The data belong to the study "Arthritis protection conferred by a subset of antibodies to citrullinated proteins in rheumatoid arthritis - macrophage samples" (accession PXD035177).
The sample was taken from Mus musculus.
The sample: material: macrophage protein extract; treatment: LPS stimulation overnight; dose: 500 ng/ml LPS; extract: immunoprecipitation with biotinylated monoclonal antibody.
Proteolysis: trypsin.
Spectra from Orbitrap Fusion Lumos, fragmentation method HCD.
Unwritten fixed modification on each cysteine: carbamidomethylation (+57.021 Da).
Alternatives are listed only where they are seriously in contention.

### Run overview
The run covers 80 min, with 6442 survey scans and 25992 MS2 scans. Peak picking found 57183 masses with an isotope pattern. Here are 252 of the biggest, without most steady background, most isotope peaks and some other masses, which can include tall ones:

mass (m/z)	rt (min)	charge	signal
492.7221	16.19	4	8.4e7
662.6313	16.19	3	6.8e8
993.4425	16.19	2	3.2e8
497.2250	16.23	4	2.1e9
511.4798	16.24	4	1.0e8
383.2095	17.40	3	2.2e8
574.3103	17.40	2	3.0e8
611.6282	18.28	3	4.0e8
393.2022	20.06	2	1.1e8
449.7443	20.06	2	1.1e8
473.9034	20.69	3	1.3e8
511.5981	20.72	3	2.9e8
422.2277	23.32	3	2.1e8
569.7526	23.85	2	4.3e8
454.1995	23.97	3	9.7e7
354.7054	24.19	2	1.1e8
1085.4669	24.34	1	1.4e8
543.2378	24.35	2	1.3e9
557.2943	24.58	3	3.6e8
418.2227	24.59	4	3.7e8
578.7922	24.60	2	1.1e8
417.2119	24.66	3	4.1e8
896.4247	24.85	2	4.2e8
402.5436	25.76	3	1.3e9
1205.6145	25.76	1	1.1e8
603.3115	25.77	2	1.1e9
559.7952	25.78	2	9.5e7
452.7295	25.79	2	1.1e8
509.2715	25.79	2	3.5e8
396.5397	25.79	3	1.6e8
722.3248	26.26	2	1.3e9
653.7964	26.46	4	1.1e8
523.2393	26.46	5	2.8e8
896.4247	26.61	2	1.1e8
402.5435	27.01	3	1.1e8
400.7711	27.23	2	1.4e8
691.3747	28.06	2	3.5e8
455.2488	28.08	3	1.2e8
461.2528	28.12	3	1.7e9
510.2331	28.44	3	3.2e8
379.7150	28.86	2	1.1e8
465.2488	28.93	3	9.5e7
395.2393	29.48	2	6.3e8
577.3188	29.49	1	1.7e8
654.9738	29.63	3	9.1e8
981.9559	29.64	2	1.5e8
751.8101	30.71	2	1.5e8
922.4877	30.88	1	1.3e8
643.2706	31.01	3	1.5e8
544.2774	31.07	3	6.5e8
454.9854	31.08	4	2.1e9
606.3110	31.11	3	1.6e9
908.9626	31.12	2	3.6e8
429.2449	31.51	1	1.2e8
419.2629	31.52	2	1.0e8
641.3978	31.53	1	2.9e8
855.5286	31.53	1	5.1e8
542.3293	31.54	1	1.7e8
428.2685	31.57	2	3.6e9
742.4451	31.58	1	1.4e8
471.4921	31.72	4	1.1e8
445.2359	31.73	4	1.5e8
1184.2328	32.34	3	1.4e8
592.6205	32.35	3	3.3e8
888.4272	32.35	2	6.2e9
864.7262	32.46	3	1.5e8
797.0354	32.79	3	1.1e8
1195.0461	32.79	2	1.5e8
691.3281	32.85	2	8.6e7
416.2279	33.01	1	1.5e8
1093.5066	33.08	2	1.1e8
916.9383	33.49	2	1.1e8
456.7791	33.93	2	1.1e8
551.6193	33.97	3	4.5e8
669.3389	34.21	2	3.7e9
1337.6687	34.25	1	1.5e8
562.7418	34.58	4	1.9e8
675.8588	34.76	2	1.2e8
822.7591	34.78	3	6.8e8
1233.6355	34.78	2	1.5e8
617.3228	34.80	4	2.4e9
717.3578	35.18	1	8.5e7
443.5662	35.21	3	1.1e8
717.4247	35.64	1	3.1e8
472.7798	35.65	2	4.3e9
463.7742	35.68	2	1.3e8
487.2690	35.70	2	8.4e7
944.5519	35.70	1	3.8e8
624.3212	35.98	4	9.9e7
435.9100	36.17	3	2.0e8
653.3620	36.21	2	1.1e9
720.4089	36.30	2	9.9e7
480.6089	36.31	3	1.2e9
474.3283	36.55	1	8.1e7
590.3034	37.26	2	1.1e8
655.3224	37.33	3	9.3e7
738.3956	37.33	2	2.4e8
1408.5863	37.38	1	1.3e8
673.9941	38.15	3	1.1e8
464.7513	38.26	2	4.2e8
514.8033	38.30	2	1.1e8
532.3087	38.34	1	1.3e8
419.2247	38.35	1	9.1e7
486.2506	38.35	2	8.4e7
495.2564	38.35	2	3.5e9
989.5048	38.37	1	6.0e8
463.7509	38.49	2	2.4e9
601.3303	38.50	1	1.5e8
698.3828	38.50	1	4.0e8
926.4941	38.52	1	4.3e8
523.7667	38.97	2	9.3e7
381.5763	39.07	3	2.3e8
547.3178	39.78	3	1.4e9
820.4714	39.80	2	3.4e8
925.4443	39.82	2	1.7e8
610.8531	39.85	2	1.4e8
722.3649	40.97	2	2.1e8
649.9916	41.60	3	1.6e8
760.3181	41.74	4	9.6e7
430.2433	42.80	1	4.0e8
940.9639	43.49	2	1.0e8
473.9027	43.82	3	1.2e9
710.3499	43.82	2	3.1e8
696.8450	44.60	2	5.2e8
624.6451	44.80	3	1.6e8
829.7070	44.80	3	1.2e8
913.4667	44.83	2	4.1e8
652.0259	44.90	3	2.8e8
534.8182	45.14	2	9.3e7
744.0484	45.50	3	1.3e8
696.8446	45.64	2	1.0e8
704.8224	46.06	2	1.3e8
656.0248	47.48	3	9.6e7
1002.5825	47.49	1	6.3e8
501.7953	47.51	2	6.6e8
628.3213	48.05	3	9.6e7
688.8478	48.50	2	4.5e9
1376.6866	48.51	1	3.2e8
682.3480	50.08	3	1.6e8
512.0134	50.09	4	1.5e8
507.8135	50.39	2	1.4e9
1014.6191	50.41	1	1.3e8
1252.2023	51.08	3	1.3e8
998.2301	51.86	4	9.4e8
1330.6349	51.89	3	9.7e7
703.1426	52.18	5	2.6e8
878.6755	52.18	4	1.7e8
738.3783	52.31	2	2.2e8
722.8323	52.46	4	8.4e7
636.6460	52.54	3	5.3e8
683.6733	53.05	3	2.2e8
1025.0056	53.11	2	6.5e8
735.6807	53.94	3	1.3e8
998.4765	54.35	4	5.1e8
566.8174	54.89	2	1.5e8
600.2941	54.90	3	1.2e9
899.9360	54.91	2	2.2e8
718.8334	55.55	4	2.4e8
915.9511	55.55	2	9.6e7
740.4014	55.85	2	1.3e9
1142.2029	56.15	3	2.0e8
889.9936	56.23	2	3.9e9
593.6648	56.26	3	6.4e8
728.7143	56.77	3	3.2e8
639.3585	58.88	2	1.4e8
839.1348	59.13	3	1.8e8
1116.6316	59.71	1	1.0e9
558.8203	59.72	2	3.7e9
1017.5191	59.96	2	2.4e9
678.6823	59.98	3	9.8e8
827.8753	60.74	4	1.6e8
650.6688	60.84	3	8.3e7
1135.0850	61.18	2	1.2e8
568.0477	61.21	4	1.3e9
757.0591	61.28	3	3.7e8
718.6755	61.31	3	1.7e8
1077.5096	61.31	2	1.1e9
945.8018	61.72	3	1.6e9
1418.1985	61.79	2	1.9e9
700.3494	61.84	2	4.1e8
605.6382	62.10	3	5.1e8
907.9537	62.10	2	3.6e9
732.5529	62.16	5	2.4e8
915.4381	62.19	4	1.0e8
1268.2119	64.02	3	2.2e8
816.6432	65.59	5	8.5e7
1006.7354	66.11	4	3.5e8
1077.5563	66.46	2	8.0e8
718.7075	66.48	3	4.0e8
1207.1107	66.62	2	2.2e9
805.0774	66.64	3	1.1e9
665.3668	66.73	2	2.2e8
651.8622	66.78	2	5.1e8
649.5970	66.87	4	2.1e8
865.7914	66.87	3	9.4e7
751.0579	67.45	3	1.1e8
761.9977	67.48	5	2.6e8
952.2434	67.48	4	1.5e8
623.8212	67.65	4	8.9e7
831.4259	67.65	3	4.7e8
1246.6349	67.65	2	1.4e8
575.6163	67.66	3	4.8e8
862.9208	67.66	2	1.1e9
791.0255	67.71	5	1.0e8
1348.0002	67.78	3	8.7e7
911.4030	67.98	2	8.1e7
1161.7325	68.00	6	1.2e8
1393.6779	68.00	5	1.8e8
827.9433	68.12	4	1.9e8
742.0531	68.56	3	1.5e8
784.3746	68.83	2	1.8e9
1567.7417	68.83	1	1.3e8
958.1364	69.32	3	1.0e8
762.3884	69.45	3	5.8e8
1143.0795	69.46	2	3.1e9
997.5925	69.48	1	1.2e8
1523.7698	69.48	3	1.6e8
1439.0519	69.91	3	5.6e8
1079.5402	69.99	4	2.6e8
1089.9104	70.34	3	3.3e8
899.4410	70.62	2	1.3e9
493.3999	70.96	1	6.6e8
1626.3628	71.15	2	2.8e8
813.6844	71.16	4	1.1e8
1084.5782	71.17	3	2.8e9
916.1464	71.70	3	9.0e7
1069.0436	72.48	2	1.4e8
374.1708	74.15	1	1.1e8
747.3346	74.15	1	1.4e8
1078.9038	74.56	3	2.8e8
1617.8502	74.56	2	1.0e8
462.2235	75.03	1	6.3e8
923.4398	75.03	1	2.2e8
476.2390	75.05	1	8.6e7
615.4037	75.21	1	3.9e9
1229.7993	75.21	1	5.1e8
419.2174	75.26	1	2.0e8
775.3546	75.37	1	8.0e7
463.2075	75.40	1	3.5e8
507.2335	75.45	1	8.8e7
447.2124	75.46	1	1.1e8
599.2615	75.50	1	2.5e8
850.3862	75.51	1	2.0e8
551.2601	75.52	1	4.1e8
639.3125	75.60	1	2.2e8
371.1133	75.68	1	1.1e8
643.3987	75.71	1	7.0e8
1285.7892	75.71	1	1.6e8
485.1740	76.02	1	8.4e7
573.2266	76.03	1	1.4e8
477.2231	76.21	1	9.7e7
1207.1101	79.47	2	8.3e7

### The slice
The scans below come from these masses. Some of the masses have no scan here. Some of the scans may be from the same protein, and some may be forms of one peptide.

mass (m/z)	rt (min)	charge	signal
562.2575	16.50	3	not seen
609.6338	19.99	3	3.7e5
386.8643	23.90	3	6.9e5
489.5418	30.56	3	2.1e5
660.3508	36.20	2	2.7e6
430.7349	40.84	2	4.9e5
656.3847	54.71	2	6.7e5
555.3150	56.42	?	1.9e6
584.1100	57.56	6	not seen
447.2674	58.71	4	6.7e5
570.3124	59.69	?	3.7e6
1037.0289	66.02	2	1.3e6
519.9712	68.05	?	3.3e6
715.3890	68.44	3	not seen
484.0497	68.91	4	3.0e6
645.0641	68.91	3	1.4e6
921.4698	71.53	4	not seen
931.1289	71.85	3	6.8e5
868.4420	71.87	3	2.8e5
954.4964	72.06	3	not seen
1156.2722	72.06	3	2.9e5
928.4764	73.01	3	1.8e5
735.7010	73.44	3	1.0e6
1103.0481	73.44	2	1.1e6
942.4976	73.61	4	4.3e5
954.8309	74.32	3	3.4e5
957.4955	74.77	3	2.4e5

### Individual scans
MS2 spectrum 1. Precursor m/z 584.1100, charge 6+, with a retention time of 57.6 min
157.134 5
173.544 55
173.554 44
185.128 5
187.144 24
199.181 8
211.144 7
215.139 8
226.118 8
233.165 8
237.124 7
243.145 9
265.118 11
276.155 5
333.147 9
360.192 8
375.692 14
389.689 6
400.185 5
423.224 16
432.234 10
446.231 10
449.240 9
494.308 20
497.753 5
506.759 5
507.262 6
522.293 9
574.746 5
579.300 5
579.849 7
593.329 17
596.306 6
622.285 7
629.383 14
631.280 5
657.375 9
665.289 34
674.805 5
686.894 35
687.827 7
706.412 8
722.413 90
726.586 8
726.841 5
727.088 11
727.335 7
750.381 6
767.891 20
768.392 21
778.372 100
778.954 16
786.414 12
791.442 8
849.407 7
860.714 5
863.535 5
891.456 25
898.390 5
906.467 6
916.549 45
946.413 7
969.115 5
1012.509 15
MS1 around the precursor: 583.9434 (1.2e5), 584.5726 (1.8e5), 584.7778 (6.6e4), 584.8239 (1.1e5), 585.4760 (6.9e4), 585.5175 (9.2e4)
Matched peaks: 494.308 y4, 1012.509 y8, 786.414 y6, 265.118 b2, 657.375 y5, 449.240 b4, 360.192 b3-H2O, 237.124 a2, 507.262 y8²⁺ isotope, 596.306 b5, 497.753 y8-H2O²⁺, 506.759 y8²⁺, 860.714 y20³⁺, 898.390 y21³⁺
Match: YTIAFPLICAHFVHCVHEMCPEEYPHLK via the M+1 peak
Estimated confidence: 0.90
Source protein: Nck-associated protein 1-like (Nckap1l, Q8K1X4)

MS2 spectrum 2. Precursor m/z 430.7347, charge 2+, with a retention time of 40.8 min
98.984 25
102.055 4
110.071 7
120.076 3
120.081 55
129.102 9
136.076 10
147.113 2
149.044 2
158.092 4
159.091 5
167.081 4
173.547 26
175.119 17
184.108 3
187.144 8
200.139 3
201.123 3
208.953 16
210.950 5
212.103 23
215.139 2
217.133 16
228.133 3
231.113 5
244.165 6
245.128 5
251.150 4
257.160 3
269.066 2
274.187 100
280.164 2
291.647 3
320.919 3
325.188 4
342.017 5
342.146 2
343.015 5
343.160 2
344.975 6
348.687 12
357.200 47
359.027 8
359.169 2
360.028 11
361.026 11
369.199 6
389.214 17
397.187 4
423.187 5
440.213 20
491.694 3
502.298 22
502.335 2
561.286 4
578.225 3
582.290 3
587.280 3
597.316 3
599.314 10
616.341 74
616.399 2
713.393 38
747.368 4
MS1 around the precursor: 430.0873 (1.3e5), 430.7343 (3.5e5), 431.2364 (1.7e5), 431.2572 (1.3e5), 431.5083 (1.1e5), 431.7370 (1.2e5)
Matched peaks: 274.187 y2, 616.341 y5, 120.081 imm. F, 357.200 y6²⁺, 713.393 y6, 212.103 internal PN, 502.298 y4, 440.213 internal PNID, 389.214 y3, 175.119 y1, 217.133 a2, 348.687 y6-NH3²⁺, 599.314 y5-NH3, 245.128 b2, 158.092 y1-NH3, 325.188 internal PNI, 587.280 b5, 200.139 internal NI-CO, 228.133 internal NI, 257.160 y2-NH3, 184.108 internal PN-CO, 343.160 internal NID, 342.146 b3-NH3, 359.169 b3
Match: FPNIDVR
Estimated confidence: 0.99
Source protein: Nck-associated protein 1-like (Nckap1l, Q8K1X4)

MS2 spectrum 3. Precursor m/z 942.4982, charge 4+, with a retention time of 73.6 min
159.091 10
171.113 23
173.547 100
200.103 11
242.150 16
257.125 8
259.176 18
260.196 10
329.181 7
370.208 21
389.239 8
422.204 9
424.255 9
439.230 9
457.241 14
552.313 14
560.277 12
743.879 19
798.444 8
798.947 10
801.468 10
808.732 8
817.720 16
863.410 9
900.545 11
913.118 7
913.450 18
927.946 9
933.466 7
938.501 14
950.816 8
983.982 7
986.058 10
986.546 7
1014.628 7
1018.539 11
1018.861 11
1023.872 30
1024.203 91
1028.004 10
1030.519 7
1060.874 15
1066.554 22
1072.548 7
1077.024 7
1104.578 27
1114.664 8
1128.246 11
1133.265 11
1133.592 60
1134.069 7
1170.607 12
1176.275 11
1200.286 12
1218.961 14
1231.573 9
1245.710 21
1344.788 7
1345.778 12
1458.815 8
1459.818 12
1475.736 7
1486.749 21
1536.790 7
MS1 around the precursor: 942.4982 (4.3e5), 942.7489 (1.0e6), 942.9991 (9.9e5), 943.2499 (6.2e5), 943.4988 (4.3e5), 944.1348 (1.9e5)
Matched peaks: 1024.203 y27³⁺ isotope, 1023.872 y27³⁺, 171.113 b2, 1066.554 y28³⁺, 370.208 b4, 1486.749 y26²⁺, 1245.710 y11, 242.150 b3, 552.313 b6-H2O, 457.241 b5, 1459.818 y13 isotope, 1133.265 y30³⁺, 900.545 y8, 798.947 y14²⁺ isotope, 260.196 y2, 986.058 y17²⁺, 801.468 y7, 439.230 b5-H2O, 1458.815 y13, 1114.664 y10, 389.239 y3, 798.444 y14²⁺, 257.125 internal GAQ, 1344.788 y12, 329.181 internal QSI
Match: LGAQSIQPTANLDRTDDLVYHNVMTLVEAVLELK
Estimated confidence: 0.99
Source protein: Protein-tyrosine kinase 2-beta (Ptk2b, Q9QVP9)

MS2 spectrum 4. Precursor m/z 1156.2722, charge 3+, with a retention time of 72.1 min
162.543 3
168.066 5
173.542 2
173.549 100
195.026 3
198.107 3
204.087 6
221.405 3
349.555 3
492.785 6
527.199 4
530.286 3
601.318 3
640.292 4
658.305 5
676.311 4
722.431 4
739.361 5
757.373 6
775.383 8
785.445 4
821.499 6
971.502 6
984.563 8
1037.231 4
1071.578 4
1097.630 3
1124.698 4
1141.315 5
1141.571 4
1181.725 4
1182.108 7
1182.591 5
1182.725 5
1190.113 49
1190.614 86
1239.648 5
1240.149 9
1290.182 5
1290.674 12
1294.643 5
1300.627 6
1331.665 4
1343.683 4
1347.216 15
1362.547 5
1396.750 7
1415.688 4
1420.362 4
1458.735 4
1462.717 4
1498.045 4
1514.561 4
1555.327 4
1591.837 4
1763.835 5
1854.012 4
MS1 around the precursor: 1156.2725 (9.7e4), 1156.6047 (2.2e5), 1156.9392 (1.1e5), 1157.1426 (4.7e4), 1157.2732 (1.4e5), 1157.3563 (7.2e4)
Matched peaks: 1190.614 y23²⁺ isotope, 1190.113 y23²⁺, 1290.674 y25²⁺ isotope, 1240.149 y24²⁺ isotope, 775.383 b8, 757.373 b8-H2O, 971.502 b10-H2O, 658.305 b7-H2O, 1290.182 y25²⁺, 1239.648 y24²⁺, 1182.725 y11 isotope, 785.445 y7, 1141.571 y22²⁺, 1181.725 y11, 1124.698 y10, 676.311 b7, 601.318 y5, 530.286 y4
Match: SASTESLVLTVPCGPDATNSQAVGLLLALAAHFR
Estimated confidence: 0.90
Source protein: GPI-anchor transamidase component GPAA1 (Gpaa1, Q9WTK3)

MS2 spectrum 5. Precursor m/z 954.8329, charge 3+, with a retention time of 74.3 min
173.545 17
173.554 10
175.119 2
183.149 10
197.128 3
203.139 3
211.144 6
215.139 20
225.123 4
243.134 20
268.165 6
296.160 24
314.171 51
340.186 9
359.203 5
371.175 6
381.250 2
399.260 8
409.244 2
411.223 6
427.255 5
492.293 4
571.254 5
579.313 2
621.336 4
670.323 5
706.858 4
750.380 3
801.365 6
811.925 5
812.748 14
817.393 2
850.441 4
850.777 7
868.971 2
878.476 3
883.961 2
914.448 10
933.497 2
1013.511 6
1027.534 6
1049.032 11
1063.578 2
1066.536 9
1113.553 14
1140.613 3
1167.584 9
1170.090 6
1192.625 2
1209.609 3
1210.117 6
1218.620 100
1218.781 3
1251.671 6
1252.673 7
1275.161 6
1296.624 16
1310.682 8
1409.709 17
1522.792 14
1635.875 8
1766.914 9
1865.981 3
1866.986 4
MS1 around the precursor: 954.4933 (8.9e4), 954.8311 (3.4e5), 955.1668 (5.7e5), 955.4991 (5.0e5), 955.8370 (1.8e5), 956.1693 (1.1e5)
Matched peaks: 1218.620 y21²⁺, 314.171 b3, 296.160 b3-H2O, 243.134 b2, 215.139 a2, 1409.709 y12, 1296.624 y11, 1113.553 y19²⁺, 1522.792 y13, 1049.032 y18²⁺, 183.149 internal LP-CO, 1167.584 y10, 1766.914 y15, 1066.536 y9, 340.186 internal PIE, 399.260 a4, 1310.682 y23²⁺, 1635.875 y14, 850.777 y22³⁺ isotope, 211.144 internal LP, 411.223 internal PIEA, 1170.090 y20²⁺, 1013.511 y17²⁺, 1210.117 y21-NH3²⁺, 1275.161 y22²⁺, 427.255 b4, 571.254 internal PIEAC, 670.323 internal PIEACV, 492.293 y4, 621.336 y5, 225.123 b2-H2O, 1866.986 y16 isotope, 850.441 y22³⁺, 750.380 y6, 878.476 y7, 1209.609 b11-H2O, 1865.981 y16, 933.497 y16²⁺, 883.961 y15²⁺, 175.119 y1, 409.244 b4-H2O
Match: EIALPIEACVMLLLETGMKEEGLFR
Estimated confidence: 0.99
Source protein: Rho GTPase-activating protein 17 (Arhgap17, Q3UIA2)

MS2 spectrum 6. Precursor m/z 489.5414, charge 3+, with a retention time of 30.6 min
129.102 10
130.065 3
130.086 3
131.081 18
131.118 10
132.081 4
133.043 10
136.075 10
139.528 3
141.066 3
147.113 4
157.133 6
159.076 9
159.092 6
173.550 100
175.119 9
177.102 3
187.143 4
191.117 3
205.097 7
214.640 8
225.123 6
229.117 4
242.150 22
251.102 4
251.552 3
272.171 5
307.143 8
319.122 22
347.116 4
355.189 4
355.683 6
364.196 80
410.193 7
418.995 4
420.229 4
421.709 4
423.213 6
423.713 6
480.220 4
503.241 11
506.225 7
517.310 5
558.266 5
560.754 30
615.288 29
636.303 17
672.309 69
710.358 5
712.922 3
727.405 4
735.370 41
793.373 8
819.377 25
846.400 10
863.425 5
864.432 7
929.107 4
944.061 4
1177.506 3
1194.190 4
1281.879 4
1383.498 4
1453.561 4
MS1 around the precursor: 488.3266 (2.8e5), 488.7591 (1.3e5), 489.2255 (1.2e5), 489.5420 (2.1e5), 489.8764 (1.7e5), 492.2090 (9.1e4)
Matched peaks: 364.196 y6²⁺, 560.754 y9²⁺, 319.122 a2, 503.241 y8²⁺, 133.043 a1, 136.075 imm. Y, 175.119 y1, 214.640 y3²⁺, 355.683 y6-NH3²⁺, 159.092 imm. W, 272.171 y2, 710.358 y6-NH3, 347.116 b2, 421.709 y7²⁺, 355.189 y6-H2O²⁺
Match: CWDYDPSDRPR
Estimated confidence: 0.99
Source protein: Protein-tyrosine kinase 2-beta (Ptk2b, Q9QVP9)

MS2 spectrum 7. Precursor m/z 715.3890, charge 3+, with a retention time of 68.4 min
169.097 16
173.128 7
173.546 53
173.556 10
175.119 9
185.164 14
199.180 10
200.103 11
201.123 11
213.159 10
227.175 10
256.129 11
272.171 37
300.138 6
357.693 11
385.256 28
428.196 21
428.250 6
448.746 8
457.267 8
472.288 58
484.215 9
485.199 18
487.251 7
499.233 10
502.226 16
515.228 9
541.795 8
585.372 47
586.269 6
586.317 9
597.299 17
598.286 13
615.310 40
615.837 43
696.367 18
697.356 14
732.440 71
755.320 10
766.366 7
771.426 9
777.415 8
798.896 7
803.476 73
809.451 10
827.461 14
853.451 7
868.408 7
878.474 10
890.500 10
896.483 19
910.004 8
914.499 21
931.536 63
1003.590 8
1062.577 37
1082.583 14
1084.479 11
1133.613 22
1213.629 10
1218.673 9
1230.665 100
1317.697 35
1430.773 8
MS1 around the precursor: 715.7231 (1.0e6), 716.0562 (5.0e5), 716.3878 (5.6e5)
Matched peaks: 1230.665 y11, 803.476 y7, 732.440 y6, 931.536 y8, 472.288 y4, 585.372 y5, 615.837 y11²⁺, 615.310 b7, 1062.577 y9, 272.171 y2, 1317.697 y12, 385.256 y3, 1133.613 y10, 428.196 internal PAMQ, 914.499 b10, 896.483 b10-H2O, 696.367 b8-H2O, 485.199 b6-NH3, 597.299 b7-H2O, 502.226 b6, 169.097 internal PA, 185.164 internal IV-CO, 827.461 b9, 697.356 b8-NH3, 1082.583 b12, 598.286 b7-NH3, 201.123 internal LS, 256.129 internal SPA, 200.103 b2, 213.159 internal IV, 499.233 internal PAMQA, 1213.629 b13, 809.451 b9-H2O, 484.215 b6-H2O, 175.119 y1, 457.267 y8-H2O²⁺, 1430.773 y13, 173.128 internal LS-CO, 300.138 internal PAM
Match: QASSGAIVLSPAMQAFISLPR
Estimated confidence: 0.99
Source protein: Nck-associated protein 1-like (Nckap1l, Q8K1X4)

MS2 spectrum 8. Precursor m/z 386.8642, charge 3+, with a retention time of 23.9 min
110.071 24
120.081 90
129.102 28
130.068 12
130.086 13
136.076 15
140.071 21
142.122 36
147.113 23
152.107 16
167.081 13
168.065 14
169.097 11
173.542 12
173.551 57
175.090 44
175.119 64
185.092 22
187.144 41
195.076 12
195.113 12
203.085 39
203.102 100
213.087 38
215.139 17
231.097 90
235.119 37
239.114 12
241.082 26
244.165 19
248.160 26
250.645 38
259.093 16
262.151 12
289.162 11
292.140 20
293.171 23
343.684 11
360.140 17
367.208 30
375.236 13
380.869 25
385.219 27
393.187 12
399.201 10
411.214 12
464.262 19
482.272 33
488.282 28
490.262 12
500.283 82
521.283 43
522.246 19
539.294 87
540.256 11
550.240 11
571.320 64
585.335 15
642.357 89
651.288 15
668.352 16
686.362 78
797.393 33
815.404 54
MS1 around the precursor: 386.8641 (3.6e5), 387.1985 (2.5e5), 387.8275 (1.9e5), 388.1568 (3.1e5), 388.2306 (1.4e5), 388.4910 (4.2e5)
Matched peaks: 120.081 imm. F, 539.294 y5, 686.362 y6, 815.404 y7, 521.283 y5-H2O, 187.144 a2, 482.272 y4, 797.393 y7-H2O, 367.208 y3-H2O, 129.102 y1-H2O, 385.219 y3, 248.160 y2, 110.071 imm. H, 147.113 y1, 292.140 internal GPH, 464.262 y4-H2O, 215.139 b2, 360.140 internal TEE, 668.352 y6-H2O, 130.086 y1-NH3, 393.187 internal GPHT, 343.684 y6²⁺, 399.201 y7-H2O²⁺
Match: LTEEFGPHTK
Estimated confidence: 0.99
Source protein: Nck-associated protein 1-like (Nckap1l, Q8K1X4)

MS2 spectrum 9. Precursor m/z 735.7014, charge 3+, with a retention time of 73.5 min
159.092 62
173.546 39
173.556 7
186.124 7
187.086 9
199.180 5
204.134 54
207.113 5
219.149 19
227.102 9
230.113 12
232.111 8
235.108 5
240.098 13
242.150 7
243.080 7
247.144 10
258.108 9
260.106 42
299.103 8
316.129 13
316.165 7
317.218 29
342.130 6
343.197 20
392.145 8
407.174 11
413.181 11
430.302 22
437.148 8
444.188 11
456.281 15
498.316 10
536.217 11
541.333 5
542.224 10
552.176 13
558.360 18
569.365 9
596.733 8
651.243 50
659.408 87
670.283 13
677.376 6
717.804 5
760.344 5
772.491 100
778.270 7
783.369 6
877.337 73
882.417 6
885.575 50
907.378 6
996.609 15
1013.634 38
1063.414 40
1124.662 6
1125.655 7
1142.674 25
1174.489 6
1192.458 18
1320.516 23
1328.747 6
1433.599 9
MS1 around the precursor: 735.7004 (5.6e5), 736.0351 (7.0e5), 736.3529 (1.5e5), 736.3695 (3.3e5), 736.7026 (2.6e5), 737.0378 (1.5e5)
Matched peaks: 772.491 y7, 659.408 y6, 877.337 b7, 159.092 imm. W, 204.134 y2, 651.243 b5, 885.575 y8, 260.106 b2, 1063.414 b8, 1013.634 y9, 317.218 y3, 1142.674 y10, 1320.516 b10, 430.302 y4, 343.197 internal ITQ, 558.360 y5, 1192.458 b9, 456.281 internal QLIT, 996.609 y9-NH3, 240.098 internal EQ-H2O, 670.283 internal PEWEQ, 316.129 internal EW, 552.176 internal CFED, 230.113 internal TQ, 444.188 internal WEQ, 407.174 b3, 536.217 b4, 413.181 internal PEW, 542.224 internal PEWE, 498.316 y9-H2O²⁺, 1433.599 b11, 227.102 internal PE, 258.108 internal EQ, 437.148 internal CFE, 232.111 a2, 392.145 internal FED, 186.124 y2-H2O, 1125.655 y10-NH3, 242.150 internal QL, 342.130 internal EDP, 783.369 internal PEWEQL, 1124.662 y10-H2O, 1328.747 y11, 541.333 y5-NH3
Match: VCFEDPEWEQLITQLLGK
Estimated confidence: 0.99
Source protein: Myb-binding protein 1A (Mybbp1a, Q7TPV4)

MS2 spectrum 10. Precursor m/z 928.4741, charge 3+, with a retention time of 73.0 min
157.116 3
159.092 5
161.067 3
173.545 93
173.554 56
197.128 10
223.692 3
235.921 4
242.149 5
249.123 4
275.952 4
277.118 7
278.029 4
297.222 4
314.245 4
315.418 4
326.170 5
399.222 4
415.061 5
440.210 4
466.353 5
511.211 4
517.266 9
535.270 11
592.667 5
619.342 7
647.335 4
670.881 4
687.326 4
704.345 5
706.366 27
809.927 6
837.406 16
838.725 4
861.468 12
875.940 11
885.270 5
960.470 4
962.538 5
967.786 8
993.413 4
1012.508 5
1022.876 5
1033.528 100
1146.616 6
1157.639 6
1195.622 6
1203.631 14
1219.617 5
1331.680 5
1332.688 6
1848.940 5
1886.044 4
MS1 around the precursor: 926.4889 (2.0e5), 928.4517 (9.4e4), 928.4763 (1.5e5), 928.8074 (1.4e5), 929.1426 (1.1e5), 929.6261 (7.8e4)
Matched peaks: 1033.528 y8, 706.366 y5, 837.406 y6, 1203.631 y10, 517.266 y8²⁺, 1332.688 y11 isotope, 1146.616 y9, 242.149 b2, 1331.680 y11, 159.092 imm. W, 1219.617 b11-H2O, 704.345 b6, 326.170 b3-NH3, 687.326 b6-NH3
Match: QLTMMVAFTTITNQGLPVMPTFWR
Estimated confidence: 0.90
Source protein: Myb-binding protein 1A (Mybbp1a, Q7TPV4)

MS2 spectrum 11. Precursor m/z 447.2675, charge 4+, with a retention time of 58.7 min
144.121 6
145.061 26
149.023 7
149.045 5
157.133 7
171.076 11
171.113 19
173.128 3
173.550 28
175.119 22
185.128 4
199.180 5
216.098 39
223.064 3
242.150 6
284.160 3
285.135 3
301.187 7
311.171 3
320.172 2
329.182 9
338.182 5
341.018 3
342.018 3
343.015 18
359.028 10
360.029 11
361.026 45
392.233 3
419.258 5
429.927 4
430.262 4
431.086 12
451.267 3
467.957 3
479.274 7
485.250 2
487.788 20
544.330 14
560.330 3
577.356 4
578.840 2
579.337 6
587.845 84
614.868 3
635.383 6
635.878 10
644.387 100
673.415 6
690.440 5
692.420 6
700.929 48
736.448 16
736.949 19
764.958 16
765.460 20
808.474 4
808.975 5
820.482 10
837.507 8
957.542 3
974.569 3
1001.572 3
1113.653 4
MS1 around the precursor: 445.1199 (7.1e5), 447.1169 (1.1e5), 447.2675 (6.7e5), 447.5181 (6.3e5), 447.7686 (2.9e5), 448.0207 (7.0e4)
Matched peaks: 644.387 y10²⁺, 587.845 y9²⁺, 700.929 y11²⁺, 216.098 internal SGA, 145.061 internal SG, 175.119 y1, 765.460 y13²⁺ isotope, 487.788 y7²⁺, 736.949 y12²⁺ isotope, 171.113 b2, 764.958 y13²⁺, 736.448 y12²⁺, 544.330 y8²⁺, 820.482 y6-NH3, 635.878 y10-NH3²⁺, 329.182 internal SGAL, 837.507 y6, 157.133 internal AL-CO, 479.274 y7-NH3²⁺, 635.383 y10-H2O²⁺, 673.415 y5-NH3, 692.420 y11-NH3²⁺, 579.337 y9-NH3²⁺, 242.150 internal GAL, 690.440 y5, 338.182 internal SLH, 419.258 y6²⁺, 808.975 y14²⁺ isotope, 430.262 y10³⁺ isotope, 429.927 y10³⁺, 185.128 internal AL, 577.356 y4, 808.474 y14²⁺, 560.330 y4-NH3, 957.542 y7-NH3, 392.233 y9³⁺, 285.135 internal HF, 451.267 internal LSLH, 974.569 y7, 320.172 internal SLH-H2O, 485.250 internal SLHF, 578.840 y9-H2O²⁺
Match: AVSGALLSLHFLFVRR
Estimated confidence: 0.99
Source protein: Nck-associated protein 1-like (Nckap1l, Q8K1X4)

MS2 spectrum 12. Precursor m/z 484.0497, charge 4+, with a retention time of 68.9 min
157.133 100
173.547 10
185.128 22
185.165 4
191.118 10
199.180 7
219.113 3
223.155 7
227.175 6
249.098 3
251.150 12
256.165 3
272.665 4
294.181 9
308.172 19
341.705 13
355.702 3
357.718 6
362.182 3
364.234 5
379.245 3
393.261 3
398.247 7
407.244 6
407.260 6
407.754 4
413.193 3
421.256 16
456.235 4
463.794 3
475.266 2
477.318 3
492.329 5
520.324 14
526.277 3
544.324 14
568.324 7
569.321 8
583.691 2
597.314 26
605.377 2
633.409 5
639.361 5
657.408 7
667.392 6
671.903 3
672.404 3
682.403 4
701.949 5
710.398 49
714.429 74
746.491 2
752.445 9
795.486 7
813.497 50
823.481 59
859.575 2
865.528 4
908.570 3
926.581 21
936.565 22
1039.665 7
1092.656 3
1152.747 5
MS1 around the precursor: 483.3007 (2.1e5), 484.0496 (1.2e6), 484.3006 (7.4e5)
Matched peaks: 157.133 a2, 714.429 y6, 813.497 y7, 185.128 b2, 926.581 y8, 308.172 internal GLH, 421.256 internal GLHI, 544.324 y4, 251.150 internal HL, 191.118 internal AF-CO, 294.181 y2, 1039.665 y9, 657.408 y5, 199.180 internal LL-CO, 223.155 internal HL-CO, 227.175 internal LL, 357.718 y6²⁺, 1152.747 y10, 701.949 y12²⁺, 364.234 internal HLL, 272.665 y4²⁺, 526.277 internal FQHL, 477.318 internal HLLL, 463.794 y8²⁺, 219.113 internal AF, 413.193 internal FQH, 256.165 b3, 583.691 y15³⁺
Match: AIAFQHLLLLVGLHIFK
Estimated confidence: 0.99
Source protein: Myb-binding protein 1A (Mybbp1a, Q7TPV4)

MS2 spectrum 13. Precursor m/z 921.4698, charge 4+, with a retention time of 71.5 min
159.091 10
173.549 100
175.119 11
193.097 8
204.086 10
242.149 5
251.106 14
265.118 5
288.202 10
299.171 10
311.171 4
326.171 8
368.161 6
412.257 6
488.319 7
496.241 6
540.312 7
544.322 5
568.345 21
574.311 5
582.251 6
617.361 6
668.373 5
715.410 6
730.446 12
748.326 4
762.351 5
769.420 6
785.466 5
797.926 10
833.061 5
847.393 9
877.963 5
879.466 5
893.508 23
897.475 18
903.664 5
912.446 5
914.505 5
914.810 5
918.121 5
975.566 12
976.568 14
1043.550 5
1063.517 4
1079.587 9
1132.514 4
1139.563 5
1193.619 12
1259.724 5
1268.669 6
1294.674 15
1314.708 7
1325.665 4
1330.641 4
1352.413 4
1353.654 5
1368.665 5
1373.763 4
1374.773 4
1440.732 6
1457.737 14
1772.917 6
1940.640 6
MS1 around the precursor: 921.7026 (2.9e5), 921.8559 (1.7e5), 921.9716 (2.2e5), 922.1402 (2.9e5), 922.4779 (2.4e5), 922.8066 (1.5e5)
Matched peaks: 893.508 y7, 897.475 b8, 1294.674 y10, 1457.737 y11, 730.446 y6, 1193.619 y9, 175.119 y1, 299.171 b3, 288.202 y2, 159.091 imm. W, 1079.587 y8, 326.171 internal PLD, 540.312 b5, 488.319 y4, 617.361 y5, 412.257 b4, 769.420 b7, 1772.917 y14, 879.466 b8-H2O, 668.373 b6, 877.963 y14-H2O²⁺
Match: NALLQQTQPLDSSGEQTVTTLYTNWYLESLLR
Estimated confidence: 0.99
Source protein: Nck-associated protein 1-like (Nckap1l, Q8K1X4)

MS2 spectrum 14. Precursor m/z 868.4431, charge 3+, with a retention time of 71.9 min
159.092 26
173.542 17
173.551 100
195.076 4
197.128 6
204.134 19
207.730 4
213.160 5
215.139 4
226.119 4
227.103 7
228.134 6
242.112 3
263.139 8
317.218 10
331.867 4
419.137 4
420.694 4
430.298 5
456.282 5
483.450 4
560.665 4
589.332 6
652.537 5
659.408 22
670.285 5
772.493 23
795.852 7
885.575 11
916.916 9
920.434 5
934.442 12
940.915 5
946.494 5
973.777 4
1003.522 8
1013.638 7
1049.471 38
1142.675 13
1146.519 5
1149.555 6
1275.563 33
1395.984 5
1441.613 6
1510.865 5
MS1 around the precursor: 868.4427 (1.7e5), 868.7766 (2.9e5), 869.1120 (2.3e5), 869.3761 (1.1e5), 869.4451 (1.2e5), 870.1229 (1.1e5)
Against scan 9, the neutral mass is about 398.23 Da heavier. Shared peaks include that scan's y2, y3, y4, y6, y7, y8, y9 and y10. Moved by the same mass: that scan's b4 to 934.442 (b7 here), b5 to 1049.471 (b8 here), b7 to 1275.563 (b10 here).
Matched peaks: 1049.471 b8, 1275.563 b10, 159.092 imm. W, 772.493 y7, 659.408 y6, 204.134 y2, 1142.675 y10, 934.442 b7, 885.575 y8, 317.218 y3, 1013.638 y9, 795.852 b12²⁺, 227.103 internal PE, 456.282 internal QLIT, 670.285 internal PEWEQ, 1146.519 b9, 430.298 y4, 215.139 a2
Match: ELRVCFEDPEWEQLITQLLGK
Estimated confidence: 0.99
Source protein: Myb-binding protein 1A (Mybbp1a, Q7TPV4)

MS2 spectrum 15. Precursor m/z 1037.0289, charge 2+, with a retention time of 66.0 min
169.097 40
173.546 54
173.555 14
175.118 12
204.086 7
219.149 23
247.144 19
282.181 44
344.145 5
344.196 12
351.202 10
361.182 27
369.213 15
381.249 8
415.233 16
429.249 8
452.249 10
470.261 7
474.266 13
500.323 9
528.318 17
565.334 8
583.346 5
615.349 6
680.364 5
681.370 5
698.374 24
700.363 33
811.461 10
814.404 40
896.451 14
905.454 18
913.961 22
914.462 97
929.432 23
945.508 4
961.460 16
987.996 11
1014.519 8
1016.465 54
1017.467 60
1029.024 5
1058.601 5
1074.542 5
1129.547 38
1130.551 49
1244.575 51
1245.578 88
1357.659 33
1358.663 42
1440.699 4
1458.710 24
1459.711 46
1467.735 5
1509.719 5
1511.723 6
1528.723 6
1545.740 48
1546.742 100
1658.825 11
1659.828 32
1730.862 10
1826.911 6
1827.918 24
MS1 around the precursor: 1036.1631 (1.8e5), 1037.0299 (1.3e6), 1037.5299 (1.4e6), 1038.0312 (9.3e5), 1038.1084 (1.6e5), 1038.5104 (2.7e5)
Matched peaks: 1017.467 y9 isotope, 1016.465 y9, 1244.575 y11, 1130.551 y10 isotope, 1545.740 y14, 282.181 internal PAL, 1358.663 y12 isotope, 814.404 y7, 1129.547 y10, 700.363 y6, 1357.659 y12, 361.182 y3, 1458.710 y13, 929.432 y8, 219.149 a2, 913.961 y17²⁺, 247.144 b2, 905.454 y17-NH3²⁺, 528.318 b5, 415.233 b4, 369.213 internal PALS, 474.266 y4, 344.196 b3, 175.118 y1, 1658.825 y15, 500.323 a5, 429.249 internal FPAL, 470.261 internal PALST, 615.349 b6, 1826.911 y17, 1528.723 y14-NH3, 583.346 internal PALSTL, 1440.699 y13-H2O
Match: VFPALSTLDLSDNPELGER
Estimated confidence: 0.99
Source protein: Monocyte differentiation antigen CD14 (Cd14, P10810)

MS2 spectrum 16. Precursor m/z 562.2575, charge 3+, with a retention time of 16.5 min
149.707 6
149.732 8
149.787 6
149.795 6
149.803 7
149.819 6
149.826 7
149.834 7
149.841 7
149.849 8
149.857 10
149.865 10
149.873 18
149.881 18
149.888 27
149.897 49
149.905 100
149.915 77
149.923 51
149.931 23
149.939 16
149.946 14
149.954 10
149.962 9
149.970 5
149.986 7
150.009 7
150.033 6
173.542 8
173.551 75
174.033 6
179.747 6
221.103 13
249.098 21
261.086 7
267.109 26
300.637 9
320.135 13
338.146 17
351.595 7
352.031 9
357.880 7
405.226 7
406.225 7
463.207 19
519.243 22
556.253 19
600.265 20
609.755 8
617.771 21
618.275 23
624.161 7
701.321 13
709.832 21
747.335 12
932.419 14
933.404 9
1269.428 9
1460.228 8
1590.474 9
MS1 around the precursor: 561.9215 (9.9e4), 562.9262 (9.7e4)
Matched peaks: 267.109 b2, 618.275 y10²⁺ isotope, 519.243 y13³⁺, 709.832 y12²⁺, 249.098 b2-H2O, 617.771 y10²⁺, 600.265 y4, 463.207 y3, 556.253 prec-H2O³⁺, 338.146 b3, 932.419 y7, 320.135 b3-H2O, 701.321 y12-NH3²⁺, 747.335 y5, 300.637 y4²⁺
Match: EHAITNSGQFHCQR
Estimated confidence: 0.99
Source protein: Nck-associated protein 1-like (Nckap1l, Q8K1X4)

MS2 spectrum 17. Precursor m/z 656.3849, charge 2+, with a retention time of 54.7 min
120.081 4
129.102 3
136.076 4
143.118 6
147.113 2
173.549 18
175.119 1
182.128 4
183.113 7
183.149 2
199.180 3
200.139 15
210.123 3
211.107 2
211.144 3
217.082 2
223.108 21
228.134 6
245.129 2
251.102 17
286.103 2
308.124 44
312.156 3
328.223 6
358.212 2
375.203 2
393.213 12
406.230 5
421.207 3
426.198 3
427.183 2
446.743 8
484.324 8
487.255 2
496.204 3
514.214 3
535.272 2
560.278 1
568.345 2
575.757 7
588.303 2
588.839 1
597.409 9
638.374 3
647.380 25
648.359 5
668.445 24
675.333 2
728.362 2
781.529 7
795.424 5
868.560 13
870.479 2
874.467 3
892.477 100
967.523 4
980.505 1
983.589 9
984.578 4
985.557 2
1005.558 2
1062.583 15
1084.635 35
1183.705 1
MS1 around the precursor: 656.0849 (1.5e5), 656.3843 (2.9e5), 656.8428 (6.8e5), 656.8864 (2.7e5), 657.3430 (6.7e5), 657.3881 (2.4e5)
Matched peaks: 1084.635 y10, 647.380 prec-H2O²⁺, 668.445 y6, 200.139 a2, 868.560 y8, 597.409 y5, 983.589 y9, 484.324 y4, 781.529 y7, 228.134 b2, 328.223 y3, 967.523 b9-NH3, 426.198 b4-H2O, 514.214 b5-NH3, 210.123 b2-H2O, 312.156 b3-NH3, 211.107 b2-NH3, 427.183 b4-NH3, 1183.705 y11, 588.839 b11-H2O²⁺
Match: QVTDSIALRPLV
Estimated confidence: 0.99
Source protein: Tumor necrosis factor receptor superfamily member 5 (Cd40, P27512)
Probably co-isolated: SYGIPFIETSAK/2 at m/z 656.84, with 147.113 y1, 251.102 b2, 308.124 b3, 406.230 y4, 421.207 b4, 535.272 y5, 648.359 y6, 795.424 y7, 892.477 y8, 1005.558 y9, 1062.583 y10

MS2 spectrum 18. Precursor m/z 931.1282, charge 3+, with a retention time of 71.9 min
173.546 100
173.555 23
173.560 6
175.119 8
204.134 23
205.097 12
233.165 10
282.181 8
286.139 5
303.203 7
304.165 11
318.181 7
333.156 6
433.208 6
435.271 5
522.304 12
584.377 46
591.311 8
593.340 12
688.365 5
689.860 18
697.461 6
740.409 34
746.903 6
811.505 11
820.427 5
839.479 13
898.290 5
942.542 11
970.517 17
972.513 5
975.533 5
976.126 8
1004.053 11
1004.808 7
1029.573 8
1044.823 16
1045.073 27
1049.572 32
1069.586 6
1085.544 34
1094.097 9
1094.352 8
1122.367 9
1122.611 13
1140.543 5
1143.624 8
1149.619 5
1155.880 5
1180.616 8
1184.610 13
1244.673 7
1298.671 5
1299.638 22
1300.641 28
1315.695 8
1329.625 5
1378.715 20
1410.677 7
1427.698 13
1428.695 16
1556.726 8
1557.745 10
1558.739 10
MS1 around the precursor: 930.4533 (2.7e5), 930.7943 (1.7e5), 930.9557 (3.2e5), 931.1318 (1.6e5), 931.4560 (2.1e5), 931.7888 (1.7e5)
Matched peaks: 584.377 y6, 204.134 y2, 942.542 y9, 811.505 y8, 233.165 a2, 1315.695 y13, 1143.624 y11, 1029.573 y10, 318.181 b3, 1244.673 y12, 303.203 y3, 697.461 y7, 1140.543 b11, 688.365 b7, 1298.671 y13-NH3
Match: FLGVEAAMTYGMGFATNSMNIPALVGK via the M+1 peak
Estimated confidence: 0.99
Source protein: Serine palmitoyltransferase 2 (Sptlc2, P97363)

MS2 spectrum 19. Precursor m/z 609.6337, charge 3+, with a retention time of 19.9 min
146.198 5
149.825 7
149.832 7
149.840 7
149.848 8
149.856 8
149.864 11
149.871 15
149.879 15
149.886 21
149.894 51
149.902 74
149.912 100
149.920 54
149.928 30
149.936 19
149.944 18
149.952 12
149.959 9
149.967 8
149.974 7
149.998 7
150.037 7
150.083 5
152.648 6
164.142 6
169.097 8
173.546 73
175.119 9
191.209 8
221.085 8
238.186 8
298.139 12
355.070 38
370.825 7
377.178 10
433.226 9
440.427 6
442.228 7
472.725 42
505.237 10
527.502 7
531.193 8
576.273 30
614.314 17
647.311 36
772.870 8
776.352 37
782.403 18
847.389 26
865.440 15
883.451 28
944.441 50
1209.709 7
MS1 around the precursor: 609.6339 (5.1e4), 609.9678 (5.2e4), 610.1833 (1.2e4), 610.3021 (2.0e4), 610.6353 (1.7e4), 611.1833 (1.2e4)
Matched peaks: 944.441 y9, 472.725 y9²⁺, 776.352 y7, 647.311 y6, 576.273 y5, 883.451 b9, 847.389 y8, 782.403 b8, 614.314 b6, 865.440 b9-H2O, 298.139 internal AEP, 505.237 y4, 377.178 y3, 175.119 y1, 433.226 b9-H2O²⁺, 442.228 b9²⁺
Match: SPTKAEPATPAEAAQSDR
Estimated confidence: 0.99
Source protein: Myb-binding protein 1A (Mybbp1a, Q7TPV4)

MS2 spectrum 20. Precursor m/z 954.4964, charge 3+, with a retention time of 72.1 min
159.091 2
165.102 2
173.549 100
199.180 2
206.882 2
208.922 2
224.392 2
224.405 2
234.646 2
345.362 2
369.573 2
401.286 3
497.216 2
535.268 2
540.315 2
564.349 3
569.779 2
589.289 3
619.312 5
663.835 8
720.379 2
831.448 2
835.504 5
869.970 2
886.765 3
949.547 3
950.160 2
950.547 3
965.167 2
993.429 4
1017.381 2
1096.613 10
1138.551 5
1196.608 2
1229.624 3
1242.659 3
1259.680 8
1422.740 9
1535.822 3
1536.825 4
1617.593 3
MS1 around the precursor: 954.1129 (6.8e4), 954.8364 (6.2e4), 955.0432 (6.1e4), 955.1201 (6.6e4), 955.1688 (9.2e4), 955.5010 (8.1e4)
Matched peaks: 1096.613 y9, 1422.740 y11, 1259.680 y10, 835.504 y7, 1138.551 b12-H2O, 1536.825 y12 isotope, 564.349 y4, 1535.822 y12, 1242.659 y10-NH3, 401.286 y3, 950.547 y8 isotope, 949.547 y8, 540.315 b5
Match: LVQQAGSQADASVALYYFNASLYLLR
Estimated confidence: 0.90
Source protein: Myb-binding protein 1A (Mybbp1a, Q7TPV4)

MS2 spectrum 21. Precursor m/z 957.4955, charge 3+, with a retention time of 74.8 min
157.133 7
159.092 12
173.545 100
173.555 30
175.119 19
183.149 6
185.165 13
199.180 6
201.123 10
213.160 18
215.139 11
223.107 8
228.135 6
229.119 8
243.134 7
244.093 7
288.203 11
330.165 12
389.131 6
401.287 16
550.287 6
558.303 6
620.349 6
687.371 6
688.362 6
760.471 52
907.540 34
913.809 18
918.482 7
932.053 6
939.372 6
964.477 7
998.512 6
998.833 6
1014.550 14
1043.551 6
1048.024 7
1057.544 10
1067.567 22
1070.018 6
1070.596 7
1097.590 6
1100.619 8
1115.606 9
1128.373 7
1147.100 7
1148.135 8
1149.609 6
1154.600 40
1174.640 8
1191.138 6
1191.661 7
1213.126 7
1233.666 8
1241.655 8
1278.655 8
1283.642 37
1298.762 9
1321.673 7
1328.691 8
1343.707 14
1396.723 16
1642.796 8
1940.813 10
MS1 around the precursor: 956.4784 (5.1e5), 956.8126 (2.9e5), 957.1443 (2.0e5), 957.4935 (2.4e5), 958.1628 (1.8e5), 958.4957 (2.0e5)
Matched peaks: 760.471 y6, 1154.600 y9, 1283.642 y10, 907.540 y7, 1067.567 y8, 175.119 y1, 213.160 b2, 1396.723 y11, 401.287 y3, 1014.550 b9, 1343.707 b12, 185.165 a2, 330.165 internal TLD, 288.203 y2, 215.139 internal LT, 201.123 internal VE-CO, 1115.606 b10, 229.119 internal VE, 1642.796 y13, 243.134 internal LE, 687.371 internal PFLTLD, 1097.590 b10-H2O
Match: LVVEESPFLTLDMLESCFPYVLLR
Estimated confidence: 0.99
Source protein: Nck-associated protein 1-like (Nckap1l, Q8K1X4)

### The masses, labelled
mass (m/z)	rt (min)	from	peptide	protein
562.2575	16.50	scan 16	EHAITNSGQFHCQR	Nckap1l
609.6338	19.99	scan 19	SPTKAEPATPAEAAQSDR	Mybbp1a
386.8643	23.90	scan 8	LTEEFGPHTK	Nckap1l
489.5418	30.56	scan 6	CWDYDPSDRPR	Ptk2b
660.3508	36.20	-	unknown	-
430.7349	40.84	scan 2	FPNIDVR	Nckap1l
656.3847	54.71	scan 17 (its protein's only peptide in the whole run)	QVTDSIALRPLV	Cd40 (rests on one peptide)
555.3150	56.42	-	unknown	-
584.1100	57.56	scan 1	YTIAFPLICAHFVHCVHEMCPEEYPHLK via the M+1 peak	Nckap1l
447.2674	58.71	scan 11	AVSGALLSLHFLFVRR	Nckap1l
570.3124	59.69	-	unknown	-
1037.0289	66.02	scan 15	VFPALSTLDLSDNPELGER	Cd14
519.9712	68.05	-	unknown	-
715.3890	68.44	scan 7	QASSGAIVLSPAMQAFISLPR	Nckap1l
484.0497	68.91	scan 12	AIAFQHLLLLVGLHIFK	Mybbp1a
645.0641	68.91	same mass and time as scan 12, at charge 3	AIAFQHLLLLVGLHIFK	Mybbp1a
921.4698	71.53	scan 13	NALLQQTQPLDSSGEQTVTTLYTNWYLESLLR	Nckap1l
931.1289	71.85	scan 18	FLGVEAAMTYGMGFATNSMNIPALVGK via the M+1 peak	Sptlc2
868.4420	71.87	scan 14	ELRVCFEDPEWEQLITQLLGK	Mybbp1a
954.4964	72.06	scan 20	LVQQAGSQADASVALYYFNASLYLLR	Mybbp1a
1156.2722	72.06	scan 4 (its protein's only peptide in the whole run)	SASTESLVLTVPCGPDATNSQAVGLLLALAAHFR	Gpaa1 (rests on one peptide)
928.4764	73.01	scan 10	QLTMMVAFTTITNQGLPVMPTFWR	Mybbp1a
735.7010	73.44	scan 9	VCFEDPEWEQLITQLLGK	Mybbp1a
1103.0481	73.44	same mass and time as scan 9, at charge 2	VCFEDPEWEQLITQLLGK	Mybbp1a
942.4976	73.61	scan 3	LGAQSIQPTANLDRTDDLVYHNVMTLVEAVLELK	Ptk2b
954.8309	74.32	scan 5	EIALPIEACVMLLLETGMKEEGLFR	Arhgap17
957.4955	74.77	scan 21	LVVEESPFLTLDMLESCFPYVLLR	Nckap1l

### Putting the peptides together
- Scans 1, 2, 7, 8, 11, 13, 16 and 21: 8 peptides of Nck-associated protein 1-like (Nckap1l, Q8K1X4). These scans cover residues 62-68, 190-215, 327-340, 564-591, 768-820 and 1091-1114 of its 1134 residues.
- Scans 3 and 6: 2 peptides of Protein-tyrosine kinase 2-beta (Ptk2b, Q9QVP9). These scans cover residues 661-671 and 862-895 of its 1009 residues.
- Scans 9, 10, 12, 14, 19 and 20: 6 peptides of Myb-binding protein 1A (Mybbp1a, Q7TPV4). These scans cover residues 6-23, 368-391, 590-606, 907-932 and 1039-1059 of its 1344 residues.